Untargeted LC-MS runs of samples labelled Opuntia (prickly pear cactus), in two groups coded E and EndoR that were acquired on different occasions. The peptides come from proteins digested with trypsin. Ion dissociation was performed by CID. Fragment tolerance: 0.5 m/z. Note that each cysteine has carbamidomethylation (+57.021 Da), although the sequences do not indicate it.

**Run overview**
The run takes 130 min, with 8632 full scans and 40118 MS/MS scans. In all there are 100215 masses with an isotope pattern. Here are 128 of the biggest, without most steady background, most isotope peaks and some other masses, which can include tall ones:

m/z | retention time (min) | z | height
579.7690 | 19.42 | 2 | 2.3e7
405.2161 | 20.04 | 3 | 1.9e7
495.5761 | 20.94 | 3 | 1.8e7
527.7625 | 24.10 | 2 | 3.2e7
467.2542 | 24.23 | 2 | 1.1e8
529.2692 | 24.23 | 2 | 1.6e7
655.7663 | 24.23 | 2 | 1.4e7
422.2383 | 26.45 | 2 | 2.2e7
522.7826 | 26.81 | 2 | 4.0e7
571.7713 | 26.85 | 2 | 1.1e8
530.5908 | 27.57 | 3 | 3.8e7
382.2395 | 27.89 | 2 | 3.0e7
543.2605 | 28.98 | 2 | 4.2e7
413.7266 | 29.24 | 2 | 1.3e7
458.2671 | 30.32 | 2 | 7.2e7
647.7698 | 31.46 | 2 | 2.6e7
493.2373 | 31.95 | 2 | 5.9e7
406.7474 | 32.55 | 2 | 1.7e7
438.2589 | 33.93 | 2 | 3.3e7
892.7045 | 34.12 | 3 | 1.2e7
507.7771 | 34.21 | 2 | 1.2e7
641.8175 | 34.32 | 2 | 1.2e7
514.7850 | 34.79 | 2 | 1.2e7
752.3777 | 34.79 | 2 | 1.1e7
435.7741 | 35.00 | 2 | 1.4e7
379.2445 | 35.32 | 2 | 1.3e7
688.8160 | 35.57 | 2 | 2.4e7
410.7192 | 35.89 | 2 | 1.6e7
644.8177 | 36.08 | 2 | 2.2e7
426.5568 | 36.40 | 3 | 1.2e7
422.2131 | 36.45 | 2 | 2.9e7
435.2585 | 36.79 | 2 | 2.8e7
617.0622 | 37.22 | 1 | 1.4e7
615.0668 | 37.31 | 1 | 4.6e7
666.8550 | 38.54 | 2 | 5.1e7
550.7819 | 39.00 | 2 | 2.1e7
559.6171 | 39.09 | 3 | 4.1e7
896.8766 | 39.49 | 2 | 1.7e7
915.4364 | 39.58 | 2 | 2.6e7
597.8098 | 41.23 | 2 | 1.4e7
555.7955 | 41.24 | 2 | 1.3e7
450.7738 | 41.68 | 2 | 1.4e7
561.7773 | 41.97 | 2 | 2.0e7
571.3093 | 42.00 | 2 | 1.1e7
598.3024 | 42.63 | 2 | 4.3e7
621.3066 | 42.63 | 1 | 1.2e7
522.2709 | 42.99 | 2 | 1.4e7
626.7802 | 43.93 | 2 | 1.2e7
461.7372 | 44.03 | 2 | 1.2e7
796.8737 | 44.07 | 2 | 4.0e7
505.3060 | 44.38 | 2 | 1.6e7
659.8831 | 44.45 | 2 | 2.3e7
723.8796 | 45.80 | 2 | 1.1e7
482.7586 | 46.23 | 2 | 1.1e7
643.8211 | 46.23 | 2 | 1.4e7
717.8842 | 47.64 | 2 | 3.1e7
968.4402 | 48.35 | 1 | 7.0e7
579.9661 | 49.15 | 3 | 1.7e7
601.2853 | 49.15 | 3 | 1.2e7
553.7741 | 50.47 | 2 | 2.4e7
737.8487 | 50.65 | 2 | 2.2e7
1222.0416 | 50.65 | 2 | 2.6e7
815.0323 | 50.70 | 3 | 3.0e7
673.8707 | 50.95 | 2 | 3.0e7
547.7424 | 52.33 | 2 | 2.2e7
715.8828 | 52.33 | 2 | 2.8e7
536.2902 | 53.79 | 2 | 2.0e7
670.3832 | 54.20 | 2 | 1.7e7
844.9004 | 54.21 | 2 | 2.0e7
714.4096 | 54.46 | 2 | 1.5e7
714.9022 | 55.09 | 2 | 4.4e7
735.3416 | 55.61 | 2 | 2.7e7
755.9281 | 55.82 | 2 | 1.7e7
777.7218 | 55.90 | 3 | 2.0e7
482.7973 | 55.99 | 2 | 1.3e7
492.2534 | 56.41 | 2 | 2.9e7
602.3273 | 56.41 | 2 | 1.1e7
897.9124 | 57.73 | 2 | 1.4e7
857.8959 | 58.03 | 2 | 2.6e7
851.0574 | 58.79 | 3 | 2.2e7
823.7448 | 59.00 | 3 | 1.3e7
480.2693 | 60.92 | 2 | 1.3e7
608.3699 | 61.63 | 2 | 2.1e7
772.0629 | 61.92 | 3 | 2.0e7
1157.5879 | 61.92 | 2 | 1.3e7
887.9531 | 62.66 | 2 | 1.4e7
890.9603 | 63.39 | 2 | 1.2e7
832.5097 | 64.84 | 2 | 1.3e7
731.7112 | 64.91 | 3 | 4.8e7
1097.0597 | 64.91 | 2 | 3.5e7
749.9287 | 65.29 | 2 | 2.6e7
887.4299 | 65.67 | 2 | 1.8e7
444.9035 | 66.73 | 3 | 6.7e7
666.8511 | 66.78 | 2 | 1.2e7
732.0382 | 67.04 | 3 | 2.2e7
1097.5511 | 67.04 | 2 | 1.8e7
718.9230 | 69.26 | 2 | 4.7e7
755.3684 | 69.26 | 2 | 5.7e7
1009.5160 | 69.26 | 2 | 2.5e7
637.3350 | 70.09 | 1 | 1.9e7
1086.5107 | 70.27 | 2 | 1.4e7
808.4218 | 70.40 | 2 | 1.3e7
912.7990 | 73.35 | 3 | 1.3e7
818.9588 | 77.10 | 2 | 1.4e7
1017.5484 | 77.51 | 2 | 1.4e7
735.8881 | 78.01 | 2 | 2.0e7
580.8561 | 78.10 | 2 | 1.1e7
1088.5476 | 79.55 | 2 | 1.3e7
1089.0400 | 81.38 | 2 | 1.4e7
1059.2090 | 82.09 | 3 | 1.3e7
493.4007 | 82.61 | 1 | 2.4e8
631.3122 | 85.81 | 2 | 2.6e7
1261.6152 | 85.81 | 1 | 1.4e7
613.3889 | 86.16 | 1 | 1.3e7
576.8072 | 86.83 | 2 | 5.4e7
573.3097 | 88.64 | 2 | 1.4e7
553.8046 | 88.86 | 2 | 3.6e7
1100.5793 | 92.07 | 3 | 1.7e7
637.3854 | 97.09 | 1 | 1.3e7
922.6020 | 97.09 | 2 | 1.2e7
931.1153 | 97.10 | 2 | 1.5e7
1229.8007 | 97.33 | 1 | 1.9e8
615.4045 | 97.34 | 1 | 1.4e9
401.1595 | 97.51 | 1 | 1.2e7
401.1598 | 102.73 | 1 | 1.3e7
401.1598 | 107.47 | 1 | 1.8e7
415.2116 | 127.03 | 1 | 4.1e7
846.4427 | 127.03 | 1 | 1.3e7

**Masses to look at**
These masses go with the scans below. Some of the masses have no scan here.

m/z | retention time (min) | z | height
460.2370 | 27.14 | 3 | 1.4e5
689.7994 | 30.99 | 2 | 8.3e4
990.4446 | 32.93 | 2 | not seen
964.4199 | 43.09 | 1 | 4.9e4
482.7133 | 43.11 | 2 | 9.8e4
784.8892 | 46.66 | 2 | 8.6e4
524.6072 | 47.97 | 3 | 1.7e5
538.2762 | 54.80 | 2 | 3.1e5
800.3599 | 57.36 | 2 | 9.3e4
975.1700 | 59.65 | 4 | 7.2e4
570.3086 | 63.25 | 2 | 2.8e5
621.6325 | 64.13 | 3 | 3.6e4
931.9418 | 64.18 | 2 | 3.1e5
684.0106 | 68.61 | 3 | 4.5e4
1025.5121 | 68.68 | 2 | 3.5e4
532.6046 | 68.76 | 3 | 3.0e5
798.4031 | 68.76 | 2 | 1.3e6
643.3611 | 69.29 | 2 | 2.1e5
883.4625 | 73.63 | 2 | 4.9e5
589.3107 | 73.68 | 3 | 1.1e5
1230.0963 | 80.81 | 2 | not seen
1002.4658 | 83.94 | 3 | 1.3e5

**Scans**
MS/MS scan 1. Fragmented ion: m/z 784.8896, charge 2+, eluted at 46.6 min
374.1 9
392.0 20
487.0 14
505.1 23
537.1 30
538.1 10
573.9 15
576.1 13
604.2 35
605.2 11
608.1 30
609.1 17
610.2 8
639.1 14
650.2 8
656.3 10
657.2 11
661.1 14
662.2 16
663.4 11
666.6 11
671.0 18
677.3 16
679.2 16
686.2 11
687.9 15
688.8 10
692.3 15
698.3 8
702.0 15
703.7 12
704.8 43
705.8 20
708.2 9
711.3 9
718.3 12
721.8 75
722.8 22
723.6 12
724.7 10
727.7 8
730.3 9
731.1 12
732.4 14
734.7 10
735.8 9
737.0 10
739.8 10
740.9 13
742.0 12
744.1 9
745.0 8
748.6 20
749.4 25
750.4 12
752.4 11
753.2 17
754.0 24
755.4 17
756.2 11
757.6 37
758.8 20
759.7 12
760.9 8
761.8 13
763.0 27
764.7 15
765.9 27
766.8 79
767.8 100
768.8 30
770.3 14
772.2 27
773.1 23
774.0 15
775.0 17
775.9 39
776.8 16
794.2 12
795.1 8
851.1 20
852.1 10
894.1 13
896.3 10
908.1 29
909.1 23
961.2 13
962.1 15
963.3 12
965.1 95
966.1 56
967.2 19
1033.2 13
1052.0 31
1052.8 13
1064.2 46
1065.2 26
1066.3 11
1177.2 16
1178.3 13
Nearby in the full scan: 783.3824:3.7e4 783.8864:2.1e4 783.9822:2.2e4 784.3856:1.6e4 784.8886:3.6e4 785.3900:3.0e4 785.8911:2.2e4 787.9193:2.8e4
Interpreted peaks:
537.1 y5
608.1 y6 +A
679.2 y7 +A
794.2 y8 +N[Deamidated]
851.1 y9 +G
908.1 y10 +G
965.1 y11 +G
1064.2 y12 +V
392.0 b3 +EYV
505.1 b4 +I
604.2 b5 +V
661.1 b6 +G
718.3 b7 +G
961.2 b10 +GN[Deamidated]A
487.0 b4-H2O
576.1 a5
775.9 precursor-H2O 2+
538.1 y5 isotope
605.2 b5 isotope
852.1 y9 isotope
966.1 y11 isotope
1065.2 y12 isotope
Peptide: EYVIVGGGN[Deamidated]AAGYAAR
Est. probability: 98%

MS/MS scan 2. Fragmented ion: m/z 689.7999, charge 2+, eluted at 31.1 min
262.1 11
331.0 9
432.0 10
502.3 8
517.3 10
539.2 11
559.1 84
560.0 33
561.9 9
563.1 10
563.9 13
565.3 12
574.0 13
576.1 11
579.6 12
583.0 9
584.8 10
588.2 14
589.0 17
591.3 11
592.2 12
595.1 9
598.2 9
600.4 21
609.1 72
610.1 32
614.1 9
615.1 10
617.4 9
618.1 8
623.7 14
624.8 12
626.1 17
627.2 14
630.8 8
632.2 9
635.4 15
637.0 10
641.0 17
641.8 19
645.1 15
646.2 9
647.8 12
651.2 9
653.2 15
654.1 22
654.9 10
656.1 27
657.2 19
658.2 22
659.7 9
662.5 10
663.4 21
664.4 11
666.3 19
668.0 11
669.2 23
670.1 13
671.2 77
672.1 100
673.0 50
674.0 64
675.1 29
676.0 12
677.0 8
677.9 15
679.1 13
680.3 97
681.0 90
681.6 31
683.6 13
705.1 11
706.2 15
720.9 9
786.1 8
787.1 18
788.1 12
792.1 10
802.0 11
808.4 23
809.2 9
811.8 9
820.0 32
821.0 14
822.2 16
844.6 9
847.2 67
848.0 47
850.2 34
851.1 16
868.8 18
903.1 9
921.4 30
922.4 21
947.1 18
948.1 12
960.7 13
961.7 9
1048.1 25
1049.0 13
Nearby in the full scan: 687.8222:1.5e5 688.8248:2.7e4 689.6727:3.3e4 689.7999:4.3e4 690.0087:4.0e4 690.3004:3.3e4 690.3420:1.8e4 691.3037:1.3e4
Interpreted peaks: -
Peptide: none found

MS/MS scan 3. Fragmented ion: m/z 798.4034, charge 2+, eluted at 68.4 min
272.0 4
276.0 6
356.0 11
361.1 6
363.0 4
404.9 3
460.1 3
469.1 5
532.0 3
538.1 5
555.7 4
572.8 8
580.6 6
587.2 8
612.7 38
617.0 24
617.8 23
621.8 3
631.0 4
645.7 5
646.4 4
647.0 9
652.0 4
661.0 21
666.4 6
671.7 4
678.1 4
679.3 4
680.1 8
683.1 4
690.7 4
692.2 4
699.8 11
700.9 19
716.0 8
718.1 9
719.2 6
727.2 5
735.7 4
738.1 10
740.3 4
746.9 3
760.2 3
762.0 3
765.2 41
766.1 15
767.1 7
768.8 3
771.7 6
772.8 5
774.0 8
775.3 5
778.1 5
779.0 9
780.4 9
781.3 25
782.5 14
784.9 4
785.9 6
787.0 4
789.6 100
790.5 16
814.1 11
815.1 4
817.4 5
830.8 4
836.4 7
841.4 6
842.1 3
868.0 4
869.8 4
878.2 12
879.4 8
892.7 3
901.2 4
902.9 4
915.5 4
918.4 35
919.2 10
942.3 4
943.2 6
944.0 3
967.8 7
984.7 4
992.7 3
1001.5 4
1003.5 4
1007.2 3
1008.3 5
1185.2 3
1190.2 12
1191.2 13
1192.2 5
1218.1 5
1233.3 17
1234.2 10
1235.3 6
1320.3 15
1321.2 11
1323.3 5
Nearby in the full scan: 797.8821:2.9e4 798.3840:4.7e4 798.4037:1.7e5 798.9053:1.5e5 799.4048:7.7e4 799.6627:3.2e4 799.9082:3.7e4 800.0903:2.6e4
Interpreted peaks:
361.1 y3 +LTK
678.1 y6 +SMV
765.2 y7 +S
878.2 y8 +I
1233.3 y11 +PEE
617.0 y11 2+
1320.3 y12 +S
276.0 b2 +QF
363.0 b3 +S
718.1 b6 +PEE
918.4 b8 +IS
700.9 b6-NH3
814.1 b7-NH3
901.2 b8-NH3
661.0 y12 2+ or y6-NH3
789.6 precursor-H2O 2+
766.1 y7 isotope
815.1 b7-NH3 isotope
879.4 y8 isotope
919.2 b8 isotope
1234.2 y11 isotope
1321.2 y12 isotope
Peptide: QFSPEEISSMVLTK
Est. probability: 98%

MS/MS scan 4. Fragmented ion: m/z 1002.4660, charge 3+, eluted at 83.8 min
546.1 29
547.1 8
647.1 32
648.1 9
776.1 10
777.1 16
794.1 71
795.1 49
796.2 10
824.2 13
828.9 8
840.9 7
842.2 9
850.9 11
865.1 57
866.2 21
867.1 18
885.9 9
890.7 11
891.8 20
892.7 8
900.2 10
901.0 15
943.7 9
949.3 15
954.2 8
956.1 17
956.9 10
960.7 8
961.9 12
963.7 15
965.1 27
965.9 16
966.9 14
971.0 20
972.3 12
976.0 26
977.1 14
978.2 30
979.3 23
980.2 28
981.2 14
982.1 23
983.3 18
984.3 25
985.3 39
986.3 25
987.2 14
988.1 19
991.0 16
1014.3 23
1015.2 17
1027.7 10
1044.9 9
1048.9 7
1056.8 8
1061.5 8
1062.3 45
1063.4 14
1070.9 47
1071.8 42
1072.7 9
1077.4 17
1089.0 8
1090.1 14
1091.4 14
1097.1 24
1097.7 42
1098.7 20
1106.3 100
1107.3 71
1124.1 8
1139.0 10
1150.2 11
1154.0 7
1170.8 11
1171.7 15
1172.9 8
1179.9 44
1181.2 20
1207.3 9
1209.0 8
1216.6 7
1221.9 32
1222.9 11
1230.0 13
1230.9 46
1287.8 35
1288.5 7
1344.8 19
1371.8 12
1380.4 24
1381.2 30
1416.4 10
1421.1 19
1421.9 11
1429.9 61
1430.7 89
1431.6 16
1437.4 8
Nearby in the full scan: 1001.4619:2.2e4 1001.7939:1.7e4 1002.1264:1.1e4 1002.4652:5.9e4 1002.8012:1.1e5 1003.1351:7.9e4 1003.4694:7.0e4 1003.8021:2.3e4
Interpreted peaks:
546.1 y5
647.1 y6 +T
794.1 y7 +F
865.1 y8 +A
978.2 y9 +I
1077.4 y10 +V
1091.4 y19 2+
850.9 b15 2+
900.2 b16 2+ +V
965.1 b17 2+ +E
1014.3 b18 2+ +V
1070.9 b19 2+ +I
1106.3 b20 2+ +A
1179.9 b21 2+ +F
1230.9 b22 2+ +T
1287.8 b23 2+ +D
1344.8 b24 2+ +N
1380.4 b25 2+ +A
1429.9 b26 2+ +V
777.1 y7-NH3
980.2 a10
547.1 y5 isotope
648.1 y6 isotope
866.2 y8 isotope
979.3 y9 isotope
Peptide: SHDNTGPDPSWDVEYVEVIAFTDNAVK
Est. probability: 99%

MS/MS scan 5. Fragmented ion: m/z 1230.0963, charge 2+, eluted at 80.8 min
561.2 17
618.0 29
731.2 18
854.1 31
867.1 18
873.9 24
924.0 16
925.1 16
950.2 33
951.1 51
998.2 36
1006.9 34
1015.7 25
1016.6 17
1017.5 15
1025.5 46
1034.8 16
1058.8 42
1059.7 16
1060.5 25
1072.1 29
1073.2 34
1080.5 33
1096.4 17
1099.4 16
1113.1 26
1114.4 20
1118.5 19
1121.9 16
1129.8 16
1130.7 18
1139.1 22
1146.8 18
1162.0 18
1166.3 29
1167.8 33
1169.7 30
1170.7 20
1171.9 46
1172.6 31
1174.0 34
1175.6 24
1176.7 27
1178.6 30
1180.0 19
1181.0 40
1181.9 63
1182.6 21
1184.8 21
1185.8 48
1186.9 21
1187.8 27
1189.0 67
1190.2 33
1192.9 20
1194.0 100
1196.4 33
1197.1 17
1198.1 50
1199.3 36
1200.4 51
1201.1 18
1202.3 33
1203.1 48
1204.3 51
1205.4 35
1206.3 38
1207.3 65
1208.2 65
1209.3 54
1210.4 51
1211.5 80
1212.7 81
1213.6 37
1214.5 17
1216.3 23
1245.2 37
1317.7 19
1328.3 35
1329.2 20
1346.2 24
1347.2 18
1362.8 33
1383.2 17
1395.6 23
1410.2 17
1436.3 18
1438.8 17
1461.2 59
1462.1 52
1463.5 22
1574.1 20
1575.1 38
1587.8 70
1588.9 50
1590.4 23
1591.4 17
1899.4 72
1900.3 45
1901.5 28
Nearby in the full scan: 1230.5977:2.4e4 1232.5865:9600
Interpreted peaks:
1189.0 y11
1575.1 y15
1900.3 y18 +PDL
1180.0 y22 2+
1899.4 b18
1190.2 y11 isotope
1901.5 y18 isotope
Peptide: TVVEMPDLIDTGDNDLLGADDLK
Est. probability: 99%

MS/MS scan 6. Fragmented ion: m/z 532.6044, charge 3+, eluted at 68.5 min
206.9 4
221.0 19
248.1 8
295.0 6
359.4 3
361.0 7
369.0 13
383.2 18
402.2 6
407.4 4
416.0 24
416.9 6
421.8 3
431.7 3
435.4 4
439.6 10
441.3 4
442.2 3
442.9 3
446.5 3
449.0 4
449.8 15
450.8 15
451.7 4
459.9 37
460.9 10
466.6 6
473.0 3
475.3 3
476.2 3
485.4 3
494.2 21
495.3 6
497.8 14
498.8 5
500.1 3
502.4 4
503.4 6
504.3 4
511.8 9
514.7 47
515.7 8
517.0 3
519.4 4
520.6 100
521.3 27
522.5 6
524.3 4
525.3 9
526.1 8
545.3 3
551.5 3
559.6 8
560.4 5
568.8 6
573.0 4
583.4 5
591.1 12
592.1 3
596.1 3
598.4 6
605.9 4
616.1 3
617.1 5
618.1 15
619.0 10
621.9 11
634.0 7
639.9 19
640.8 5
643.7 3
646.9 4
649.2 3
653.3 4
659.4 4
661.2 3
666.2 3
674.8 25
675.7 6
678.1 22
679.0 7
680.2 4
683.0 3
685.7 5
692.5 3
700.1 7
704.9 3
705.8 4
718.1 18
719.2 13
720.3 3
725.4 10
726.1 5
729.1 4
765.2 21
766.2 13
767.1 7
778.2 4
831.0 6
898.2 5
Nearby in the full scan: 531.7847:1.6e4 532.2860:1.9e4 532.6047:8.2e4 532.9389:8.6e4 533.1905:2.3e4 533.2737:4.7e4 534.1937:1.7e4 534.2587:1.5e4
Same neutral mass as scan 3, at another charge and at about the same time. Recurring here: scan 3's b6, y3, y6 and y7.
Interpreted peaks:
361.0 y3 +LTK
591.1 y5 +MV
678.1 y6 +S
765.2 y7 +S
383.2 y7 2+
439.6 y8 2+ +I
718.1 b6
416.0 b7 2+ +I
618.1 b11 2+
674.8 b12 2+ +L
700.1 b6-H2O
494.2 b9-H2O 2+
459.9 b8 2+ or b4
559.6 b10-H2O 2+ or y10-H2O 2+
725.4 b13 2+ or y13-H2O 2+
592.1 y5 isotope
679.0 y6 isotope
766.2 y7 isotope
Peptide: QFSPEEISSMVLTK
Est. probability: 99%

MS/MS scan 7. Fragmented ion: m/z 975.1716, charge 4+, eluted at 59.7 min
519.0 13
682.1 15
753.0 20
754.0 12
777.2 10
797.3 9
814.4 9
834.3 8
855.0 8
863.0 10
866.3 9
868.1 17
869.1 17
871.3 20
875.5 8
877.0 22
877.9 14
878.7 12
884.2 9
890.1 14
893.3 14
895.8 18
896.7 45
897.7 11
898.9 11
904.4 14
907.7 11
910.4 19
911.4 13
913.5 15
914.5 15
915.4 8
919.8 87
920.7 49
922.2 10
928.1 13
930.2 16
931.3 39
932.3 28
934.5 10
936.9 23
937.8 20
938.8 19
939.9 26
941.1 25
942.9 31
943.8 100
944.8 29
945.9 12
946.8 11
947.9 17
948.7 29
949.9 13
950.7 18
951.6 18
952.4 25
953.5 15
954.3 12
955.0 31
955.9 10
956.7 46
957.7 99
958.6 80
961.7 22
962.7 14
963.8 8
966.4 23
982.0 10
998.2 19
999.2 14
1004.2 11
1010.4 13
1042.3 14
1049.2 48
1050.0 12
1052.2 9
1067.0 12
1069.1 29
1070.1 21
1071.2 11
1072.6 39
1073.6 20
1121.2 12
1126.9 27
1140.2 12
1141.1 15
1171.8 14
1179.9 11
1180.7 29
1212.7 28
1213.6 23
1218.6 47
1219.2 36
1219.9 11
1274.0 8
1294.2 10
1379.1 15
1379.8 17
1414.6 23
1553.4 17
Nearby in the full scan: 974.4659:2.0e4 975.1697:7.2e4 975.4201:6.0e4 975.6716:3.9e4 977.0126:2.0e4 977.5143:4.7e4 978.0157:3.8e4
Interpreted peaks:
682.1 y5
896.7 y24 3+
1219.2 y33 3+
1379.1 b25 2+
919.8 b25 3+
1414.6 b26 2+ +A
943.8 b26 3+
1049.2 b29 3+ +SND
1072.6 b30 3+ +A
1218.6 b33 3+ +YCD
Peptide: EIAAFFAHVSHETGSFCHIEENDGAASNDAYCDPK via the M+1 peak
Est. probability: 95%

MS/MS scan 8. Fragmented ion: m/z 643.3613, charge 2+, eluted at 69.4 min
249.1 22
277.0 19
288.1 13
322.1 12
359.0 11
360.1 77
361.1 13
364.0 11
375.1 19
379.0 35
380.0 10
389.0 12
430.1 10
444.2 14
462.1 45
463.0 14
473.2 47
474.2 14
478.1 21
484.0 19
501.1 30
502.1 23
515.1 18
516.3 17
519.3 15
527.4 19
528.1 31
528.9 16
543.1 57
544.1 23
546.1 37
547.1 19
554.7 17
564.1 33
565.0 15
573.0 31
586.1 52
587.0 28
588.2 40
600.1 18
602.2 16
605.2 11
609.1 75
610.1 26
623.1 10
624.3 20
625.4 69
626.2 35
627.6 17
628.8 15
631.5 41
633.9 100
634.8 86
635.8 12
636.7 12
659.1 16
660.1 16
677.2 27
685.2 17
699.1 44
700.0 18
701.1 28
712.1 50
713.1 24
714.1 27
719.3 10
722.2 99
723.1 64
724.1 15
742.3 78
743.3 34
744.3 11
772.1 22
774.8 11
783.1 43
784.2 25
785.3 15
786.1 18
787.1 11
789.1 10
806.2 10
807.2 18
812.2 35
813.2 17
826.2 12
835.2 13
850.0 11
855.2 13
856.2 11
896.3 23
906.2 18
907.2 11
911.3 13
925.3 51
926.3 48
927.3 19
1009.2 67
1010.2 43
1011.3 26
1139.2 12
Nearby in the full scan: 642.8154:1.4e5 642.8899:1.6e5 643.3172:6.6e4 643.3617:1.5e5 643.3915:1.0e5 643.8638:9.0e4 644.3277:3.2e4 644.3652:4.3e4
Interpreted peaks:
288.1 y2 +IR
375.1 y3 +S
462.1 y4 +S
609.1 y5 +F
722.2 y6 +L
835.2 y7 +I
1009.2 y9 +SS
277.0 b2 +YL
364.0 b3 +S
564.1 b5 +SI
677.2 b6 +L
911.3 b8 +FS
546.1 b5-H2O
659.1 b6-H2O
806.2 b7-H2O
249.1 a2
633.9 precursor-H2O 2+
463.0 y4 isotope
565.0 b5 isotope
610.1 y5 isotope
1010.2 y9 isotope
Peptide: YLSSILFSSIR
Est. probability: 99%

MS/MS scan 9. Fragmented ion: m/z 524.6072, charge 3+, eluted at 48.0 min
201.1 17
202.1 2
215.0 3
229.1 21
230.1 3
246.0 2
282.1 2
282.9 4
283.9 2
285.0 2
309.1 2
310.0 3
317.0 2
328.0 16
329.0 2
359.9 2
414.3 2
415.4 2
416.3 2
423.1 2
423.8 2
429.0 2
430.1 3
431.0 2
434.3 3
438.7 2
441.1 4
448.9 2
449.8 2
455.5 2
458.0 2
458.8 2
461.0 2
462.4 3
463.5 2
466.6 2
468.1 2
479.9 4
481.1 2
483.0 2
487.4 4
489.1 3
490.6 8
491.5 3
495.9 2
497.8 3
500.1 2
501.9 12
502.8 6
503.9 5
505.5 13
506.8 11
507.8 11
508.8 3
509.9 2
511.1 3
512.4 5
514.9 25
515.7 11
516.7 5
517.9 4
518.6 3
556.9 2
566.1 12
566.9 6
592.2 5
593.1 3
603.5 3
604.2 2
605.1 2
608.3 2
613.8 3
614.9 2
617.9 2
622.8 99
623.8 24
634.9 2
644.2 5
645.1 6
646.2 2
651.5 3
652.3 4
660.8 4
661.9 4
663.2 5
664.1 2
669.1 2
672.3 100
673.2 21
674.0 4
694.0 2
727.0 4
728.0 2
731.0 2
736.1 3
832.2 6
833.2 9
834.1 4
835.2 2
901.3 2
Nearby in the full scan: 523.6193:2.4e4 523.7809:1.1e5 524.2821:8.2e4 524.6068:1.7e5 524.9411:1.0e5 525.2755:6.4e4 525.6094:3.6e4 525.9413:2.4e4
Interpreted peaks:
246.0 y2 +VK
592.2 y5 +AFQ
501.9 y9 2+
566.1 y10 2+ +E
622.8 y11 2+ +I
672.3 y12 2+ +V
229.1 b2 +DL
328.0 b3 +V
441.1 b4 +I
490.6 b9 2+
201.1 a2
Peptide: DLVIESHDAAFQVK
Est. probability: 99%

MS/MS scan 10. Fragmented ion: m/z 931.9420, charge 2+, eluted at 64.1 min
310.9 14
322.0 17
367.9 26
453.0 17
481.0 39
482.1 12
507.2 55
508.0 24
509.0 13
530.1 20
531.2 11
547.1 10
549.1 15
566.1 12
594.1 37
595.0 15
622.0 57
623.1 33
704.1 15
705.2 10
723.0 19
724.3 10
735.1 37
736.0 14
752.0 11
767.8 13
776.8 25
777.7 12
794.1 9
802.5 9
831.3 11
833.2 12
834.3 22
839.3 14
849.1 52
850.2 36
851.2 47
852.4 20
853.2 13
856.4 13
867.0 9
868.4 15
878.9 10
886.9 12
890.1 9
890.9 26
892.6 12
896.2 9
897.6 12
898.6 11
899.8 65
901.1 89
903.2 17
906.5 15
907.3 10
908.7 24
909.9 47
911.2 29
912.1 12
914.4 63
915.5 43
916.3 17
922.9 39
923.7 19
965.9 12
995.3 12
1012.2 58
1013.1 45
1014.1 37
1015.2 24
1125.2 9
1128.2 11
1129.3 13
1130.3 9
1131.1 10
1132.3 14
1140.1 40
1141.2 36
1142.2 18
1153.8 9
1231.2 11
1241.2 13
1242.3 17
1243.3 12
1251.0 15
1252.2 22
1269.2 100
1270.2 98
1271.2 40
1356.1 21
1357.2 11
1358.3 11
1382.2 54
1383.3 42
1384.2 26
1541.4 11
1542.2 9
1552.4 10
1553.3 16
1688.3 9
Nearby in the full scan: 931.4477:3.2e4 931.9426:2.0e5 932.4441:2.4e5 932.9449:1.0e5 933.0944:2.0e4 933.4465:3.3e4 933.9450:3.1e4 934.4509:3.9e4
Interpreted peaks:
322.0 y2 +FR
507.2 y4 +GQ
622.0 y5 +N[Deamidated]
735.1 y6 +L
849.1 y7 +N
1012.2 y8 +Y
1140.1 y9 +Q
1269.2 y10 +E
1382.2 y11 +I
1552.4 y13 +GL
776.8 y13 2+
310.9 b2 +M[Oxidation]Y
367.9 b3 +G
481.0 b4 +L
594.1 b5 +I
723.0 b6 +E
851.2 b7 +Q
1128.2 b9 +YN
1241.2 b10 +L
1356.1 b11 +N[Deamidated]
1541.4 b13 +GQ
833.2 b7-H2O
453.0 a4
566.1 a5
922.9 precursor-H2O 2+
482.1 b4 isotope
508.0 y4 isotope
595.0 b5 isotope
736.0 y6 isotope
850.2 y7 isotope
852.4 b7 isotope
1013.1 y8 isotope
1141.2 y9 isotope
1270.2 y10 isotope
1357.2 b11 isotope
1383.3 y11 isotope
1542.2 b13 isotope
Peptide: M[Oxidation]YGLIEQYNLN[Deamidated]GQFR
Est. probability: 98%

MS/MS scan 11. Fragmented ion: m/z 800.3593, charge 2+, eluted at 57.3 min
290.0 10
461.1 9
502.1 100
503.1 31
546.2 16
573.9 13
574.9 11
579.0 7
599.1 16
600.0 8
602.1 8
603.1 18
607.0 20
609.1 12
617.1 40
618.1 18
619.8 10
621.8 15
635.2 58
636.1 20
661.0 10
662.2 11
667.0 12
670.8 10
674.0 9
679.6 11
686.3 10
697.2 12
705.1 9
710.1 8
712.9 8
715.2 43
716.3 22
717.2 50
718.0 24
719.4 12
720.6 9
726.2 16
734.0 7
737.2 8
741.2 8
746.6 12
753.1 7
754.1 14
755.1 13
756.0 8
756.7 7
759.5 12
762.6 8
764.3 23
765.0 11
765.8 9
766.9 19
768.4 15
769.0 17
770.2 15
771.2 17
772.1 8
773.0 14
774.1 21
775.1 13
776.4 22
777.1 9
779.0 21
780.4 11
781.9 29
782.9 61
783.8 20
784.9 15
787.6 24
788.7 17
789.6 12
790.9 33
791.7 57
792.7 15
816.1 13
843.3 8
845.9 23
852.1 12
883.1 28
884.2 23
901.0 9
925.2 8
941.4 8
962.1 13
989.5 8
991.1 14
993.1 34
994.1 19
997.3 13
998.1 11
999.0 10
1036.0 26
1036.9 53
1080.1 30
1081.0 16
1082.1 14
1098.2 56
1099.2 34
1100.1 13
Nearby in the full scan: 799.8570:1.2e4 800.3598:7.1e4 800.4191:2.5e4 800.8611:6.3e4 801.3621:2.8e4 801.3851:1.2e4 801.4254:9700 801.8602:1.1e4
Interpreted peaks:
290.0 y2 +DR
502.1 y4 +PD
603.1 y5 +T
717.2 y7 +GG
845.9 y8 +E
993.1 y9 +F
715.2 y12 2+ +YCI
607.0 b5
754.1 b6 +F
883.1 b7 +E
997.3 b9 +GG
1098.2 b10 +T
762.6 y13-H2O 2+
579.0 a5
726.2 a6
790.9 precursor-H2O 2+
503.1 y4 isotope
718.0 y7 isotope
994.1 y9 isotope
1099.2 b10 isotope
Peptide: GIYCIFEGGTPDDR
Est. probability: 99%

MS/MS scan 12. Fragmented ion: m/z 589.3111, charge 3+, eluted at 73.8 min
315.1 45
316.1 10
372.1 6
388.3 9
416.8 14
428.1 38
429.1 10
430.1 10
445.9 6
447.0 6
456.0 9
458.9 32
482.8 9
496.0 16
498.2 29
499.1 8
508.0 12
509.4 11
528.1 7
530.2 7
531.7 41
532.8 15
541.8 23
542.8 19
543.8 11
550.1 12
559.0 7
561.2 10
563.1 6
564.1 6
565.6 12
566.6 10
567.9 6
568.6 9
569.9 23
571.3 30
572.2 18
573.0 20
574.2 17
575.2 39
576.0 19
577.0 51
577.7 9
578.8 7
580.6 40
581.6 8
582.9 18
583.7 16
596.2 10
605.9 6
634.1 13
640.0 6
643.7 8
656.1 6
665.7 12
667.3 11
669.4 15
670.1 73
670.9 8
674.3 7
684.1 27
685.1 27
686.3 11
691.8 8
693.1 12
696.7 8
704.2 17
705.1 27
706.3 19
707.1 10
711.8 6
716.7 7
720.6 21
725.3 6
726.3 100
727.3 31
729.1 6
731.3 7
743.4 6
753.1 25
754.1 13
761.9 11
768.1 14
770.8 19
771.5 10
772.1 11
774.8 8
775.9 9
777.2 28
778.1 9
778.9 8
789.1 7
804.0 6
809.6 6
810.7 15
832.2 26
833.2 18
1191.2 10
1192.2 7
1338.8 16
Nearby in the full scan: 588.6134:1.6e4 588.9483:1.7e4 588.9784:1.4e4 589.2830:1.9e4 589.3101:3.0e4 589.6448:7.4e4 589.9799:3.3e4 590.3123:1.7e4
Interpreted peaks:
315.1 y3 +PAK
428.1 y4 +L
575.2 y5 +F
704.2 y6 +E
388.3 y7 2+ +A
832.2 y8 +G
416.8 y8 2+
498.2 y9 2+ +Y
541.8 y10 2+ +S
777.2 y14 2+
456.0 b4
684.1 b6 +EV
531.7 b10 2+
1191.2 b11 +E
596.2 b11 2+
670.1 b12 2+ +F
726.3 b13 2+ +L
774.8 b14 2+ +P
458.9 b8-H2O 2+
429.1 y4 isotope
576.0 y5 isotope
833.2 y8 isotope
1192.2 b11 isotope
Peptide: VIGWEVSYGAEFLPAK
Est. probability: 99%

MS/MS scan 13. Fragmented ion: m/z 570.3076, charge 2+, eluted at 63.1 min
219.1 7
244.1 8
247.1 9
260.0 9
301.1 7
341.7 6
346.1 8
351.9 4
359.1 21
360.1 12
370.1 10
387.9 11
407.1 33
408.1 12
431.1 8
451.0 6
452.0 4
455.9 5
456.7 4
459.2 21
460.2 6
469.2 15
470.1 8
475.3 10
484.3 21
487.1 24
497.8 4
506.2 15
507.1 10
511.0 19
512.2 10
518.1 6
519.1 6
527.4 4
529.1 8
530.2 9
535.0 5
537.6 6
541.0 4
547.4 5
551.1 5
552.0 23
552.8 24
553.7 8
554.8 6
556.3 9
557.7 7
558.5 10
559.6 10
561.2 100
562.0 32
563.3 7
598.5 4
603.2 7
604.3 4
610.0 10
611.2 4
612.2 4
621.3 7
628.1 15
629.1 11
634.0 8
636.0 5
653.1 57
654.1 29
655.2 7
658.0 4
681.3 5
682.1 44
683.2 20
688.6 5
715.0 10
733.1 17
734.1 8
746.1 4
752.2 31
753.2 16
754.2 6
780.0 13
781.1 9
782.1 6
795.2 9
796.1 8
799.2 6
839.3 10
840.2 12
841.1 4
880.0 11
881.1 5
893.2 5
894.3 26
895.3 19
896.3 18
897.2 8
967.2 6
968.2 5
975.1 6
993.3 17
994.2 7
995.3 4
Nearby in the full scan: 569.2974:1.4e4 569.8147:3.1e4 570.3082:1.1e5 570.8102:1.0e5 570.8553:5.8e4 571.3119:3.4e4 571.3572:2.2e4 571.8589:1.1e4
Interpreted peaks:
260.0 y2 +IK
407.1 y3 +F
506.2 y4 +V
653.1 y5 +F
752.2 y6 +V
839.3 y7 +S
896.3 y8 +G
484.3 y9 2+ +A
301.1 b4
387.9 b5 +S
487.1 b6 +V
634.0 b7 +F
733.1 b8 +V
993.3 b10 +FI
561.2 precursor-H2O 2+
408.1 y3 isotope
654.1 y5 isotope
734.1 b8 isotope
753.2 y6 isotope
897.2 y8 isotope
994.2 b10 isotope
Peptide: GDAGSVFVFIK
Est. probability: 99%

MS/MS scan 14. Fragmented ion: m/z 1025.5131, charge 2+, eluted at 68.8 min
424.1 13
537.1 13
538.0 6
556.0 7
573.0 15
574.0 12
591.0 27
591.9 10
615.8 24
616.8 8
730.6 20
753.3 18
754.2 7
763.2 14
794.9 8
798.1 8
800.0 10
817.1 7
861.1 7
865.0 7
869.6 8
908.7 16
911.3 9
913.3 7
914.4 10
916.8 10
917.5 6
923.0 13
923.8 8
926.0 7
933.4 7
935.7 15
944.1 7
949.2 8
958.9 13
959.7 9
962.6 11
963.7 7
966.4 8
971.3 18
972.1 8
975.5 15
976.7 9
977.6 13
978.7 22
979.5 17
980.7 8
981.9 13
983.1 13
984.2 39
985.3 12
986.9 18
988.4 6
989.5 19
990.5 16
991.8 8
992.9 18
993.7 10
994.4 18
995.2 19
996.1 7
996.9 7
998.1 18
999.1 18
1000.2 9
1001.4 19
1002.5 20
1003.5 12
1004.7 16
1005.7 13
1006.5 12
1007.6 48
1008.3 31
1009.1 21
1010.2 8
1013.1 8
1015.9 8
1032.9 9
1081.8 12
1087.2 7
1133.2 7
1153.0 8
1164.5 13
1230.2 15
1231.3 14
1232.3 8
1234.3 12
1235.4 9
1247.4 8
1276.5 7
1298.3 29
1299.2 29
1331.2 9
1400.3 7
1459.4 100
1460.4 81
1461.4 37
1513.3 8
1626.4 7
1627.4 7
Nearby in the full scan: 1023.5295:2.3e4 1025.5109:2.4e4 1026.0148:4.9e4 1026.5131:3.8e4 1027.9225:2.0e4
Interpreted peaks:
424.1 y3 +YNK
730.6 y13 2+
Peptide: TDNMEPGATQEILLLYNK
Est. probability: 99%

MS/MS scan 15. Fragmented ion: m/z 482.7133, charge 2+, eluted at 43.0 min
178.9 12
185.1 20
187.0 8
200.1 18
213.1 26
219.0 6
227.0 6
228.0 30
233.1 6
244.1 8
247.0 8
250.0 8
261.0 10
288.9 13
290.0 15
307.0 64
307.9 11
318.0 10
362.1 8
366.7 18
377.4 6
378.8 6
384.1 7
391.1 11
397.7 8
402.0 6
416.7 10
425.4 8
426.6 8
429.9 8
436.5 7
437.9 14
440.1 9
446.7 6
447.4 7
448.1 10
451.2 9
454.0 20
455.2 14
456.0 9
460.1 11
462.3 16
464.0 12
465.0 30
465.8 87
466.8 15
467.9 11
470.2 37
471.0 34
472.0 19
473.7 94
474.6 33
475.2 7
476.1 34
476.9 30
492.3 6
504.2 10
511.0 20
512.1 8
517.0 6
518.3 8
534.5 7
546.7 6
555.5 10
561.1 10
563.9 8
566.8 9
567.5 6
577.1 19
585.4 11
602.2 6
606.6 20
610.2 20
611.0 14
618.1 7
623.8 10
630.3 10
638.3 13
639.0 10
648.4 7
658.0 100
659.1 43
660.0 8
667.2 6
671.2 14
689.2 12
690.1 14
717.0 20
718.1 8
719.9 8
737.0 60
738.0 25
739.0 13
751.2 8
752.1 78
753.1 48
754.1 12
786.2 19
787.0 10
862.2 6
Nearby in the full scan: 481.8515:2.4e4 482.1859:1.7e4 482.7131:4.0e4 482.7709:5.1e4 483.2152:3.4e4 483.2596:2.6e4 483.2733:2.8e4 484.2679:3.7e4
Interpreted peaks:
178.9 y1 +C
737.0 y6
228.0 b2 +NI
658.0 b6
786.2 b7 +Q
288.9 y2-H2O
307.0 y2 or b3-H2O
454.0 y3 or b4
511.0 y4 or b5
473.7 precursor-H2O 2+
659.1 b6 isotope
738.0 y6 isotope
787.0 b7 isotope
Peptide: NIPEGFQC
Est. probability: 95%

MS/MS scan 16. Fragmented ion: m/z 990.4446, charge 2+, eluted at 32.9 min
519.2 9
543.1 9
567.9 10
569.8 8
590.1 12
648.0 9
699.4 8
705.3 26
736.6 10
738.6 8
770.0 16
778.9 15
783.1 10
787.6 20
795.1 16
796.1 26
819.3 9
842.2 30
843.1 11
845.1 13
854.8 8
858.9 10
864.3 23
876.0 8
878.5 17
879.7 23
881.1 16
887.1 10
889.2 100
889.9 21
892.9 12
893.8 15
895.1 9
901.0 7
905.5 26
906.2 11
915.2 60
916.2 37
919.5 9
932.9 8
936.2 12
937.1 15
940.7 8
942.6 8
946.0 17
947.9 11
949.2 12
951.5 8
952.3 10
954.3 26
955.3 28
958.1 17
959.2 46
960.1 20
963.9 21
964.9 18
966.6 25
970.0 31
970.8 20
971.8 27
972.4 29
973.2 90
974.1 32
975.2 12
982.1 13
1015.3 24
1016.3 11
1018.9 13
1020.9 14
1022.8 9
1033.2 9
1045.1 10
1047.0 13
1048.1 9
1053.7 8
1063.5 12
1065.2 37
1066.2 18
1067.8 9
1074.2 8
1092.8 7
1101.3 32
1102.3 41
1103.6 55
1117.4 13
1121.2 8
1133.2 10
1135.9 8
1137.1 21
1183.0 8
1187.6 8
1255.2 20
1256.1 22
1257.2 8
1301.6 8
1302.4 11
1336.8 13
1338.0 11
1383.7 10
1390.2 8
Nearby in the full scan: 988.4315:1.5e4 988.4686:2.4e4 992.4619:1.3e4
Interpreted peaks:
519.2 y5
590.1 y6 +A
705.3 y7 +D
915.2 y9 +PI
889.2 y18 2+
648.0 b7
936.2 b10 +NSS
1065.2 b11 +E
1390.2 b14 +PID
543.1 b6-H2O
916.2 y9 isotope
1066.2 b11 isotope
Peptide: SDPSSSSNSSEPIDAGSSIR
Est. probability: 60%
Next best: other (prob. 40%)

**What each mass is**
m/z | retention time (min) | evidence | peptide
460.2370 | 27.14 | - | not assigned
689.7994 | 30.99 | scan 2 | not assigned
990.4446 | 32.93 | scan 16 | SDPSSSSNSSEPIDAGSSIR (uncertain)
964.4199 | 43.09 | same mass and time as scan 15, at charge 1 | NIPEGFQC
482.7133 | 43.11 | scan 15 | NIPEGFQC
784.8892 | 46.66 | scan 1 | EYVIVGGGN[Deamidated]AAGYAAR
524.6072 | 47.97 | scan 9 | DLVIESHDAAFQVK
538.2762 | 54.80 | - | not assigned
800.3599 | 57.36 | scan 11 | GIYCIFEGGTPDDR
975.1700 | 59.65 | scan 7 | EIAAFFAHVSHETGSFCHIEENDGAASNDAYCDPK via the M+1 peak
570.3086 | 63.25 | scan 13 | GDAGSVFVFIK
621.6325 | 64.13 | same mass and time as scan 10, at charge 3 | M[Oxidation]YGLIEQYNLN[Deamidated]GQFR
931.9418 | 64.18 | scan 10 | M[Oxidation]YGLIEQYNLN[Deamidated]GQFR
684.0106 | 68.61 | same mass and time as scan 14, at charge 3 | TDNMEPGATQEILLLYNK
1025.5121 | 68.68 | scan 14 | TDNMEPGATQEILLLYNK
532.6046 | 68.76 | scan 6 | QFSPEEISSMVLTK
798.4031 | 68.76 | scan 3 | QFSPEEISSMVLTK
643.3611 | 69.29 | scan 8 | YLSSILFSSIR
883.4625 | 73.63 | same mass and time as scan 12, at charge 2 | VIGWEVSYGAEFLPAK
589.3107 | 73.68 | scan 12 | VIGWEVSYGAEFLPAK
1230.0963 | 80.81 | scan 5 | TVVEMPDLIDTGDNDLLGADDLK
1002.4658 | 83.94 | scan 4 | SHDNTGPDPSWDVEYVEVIAFTDNAVK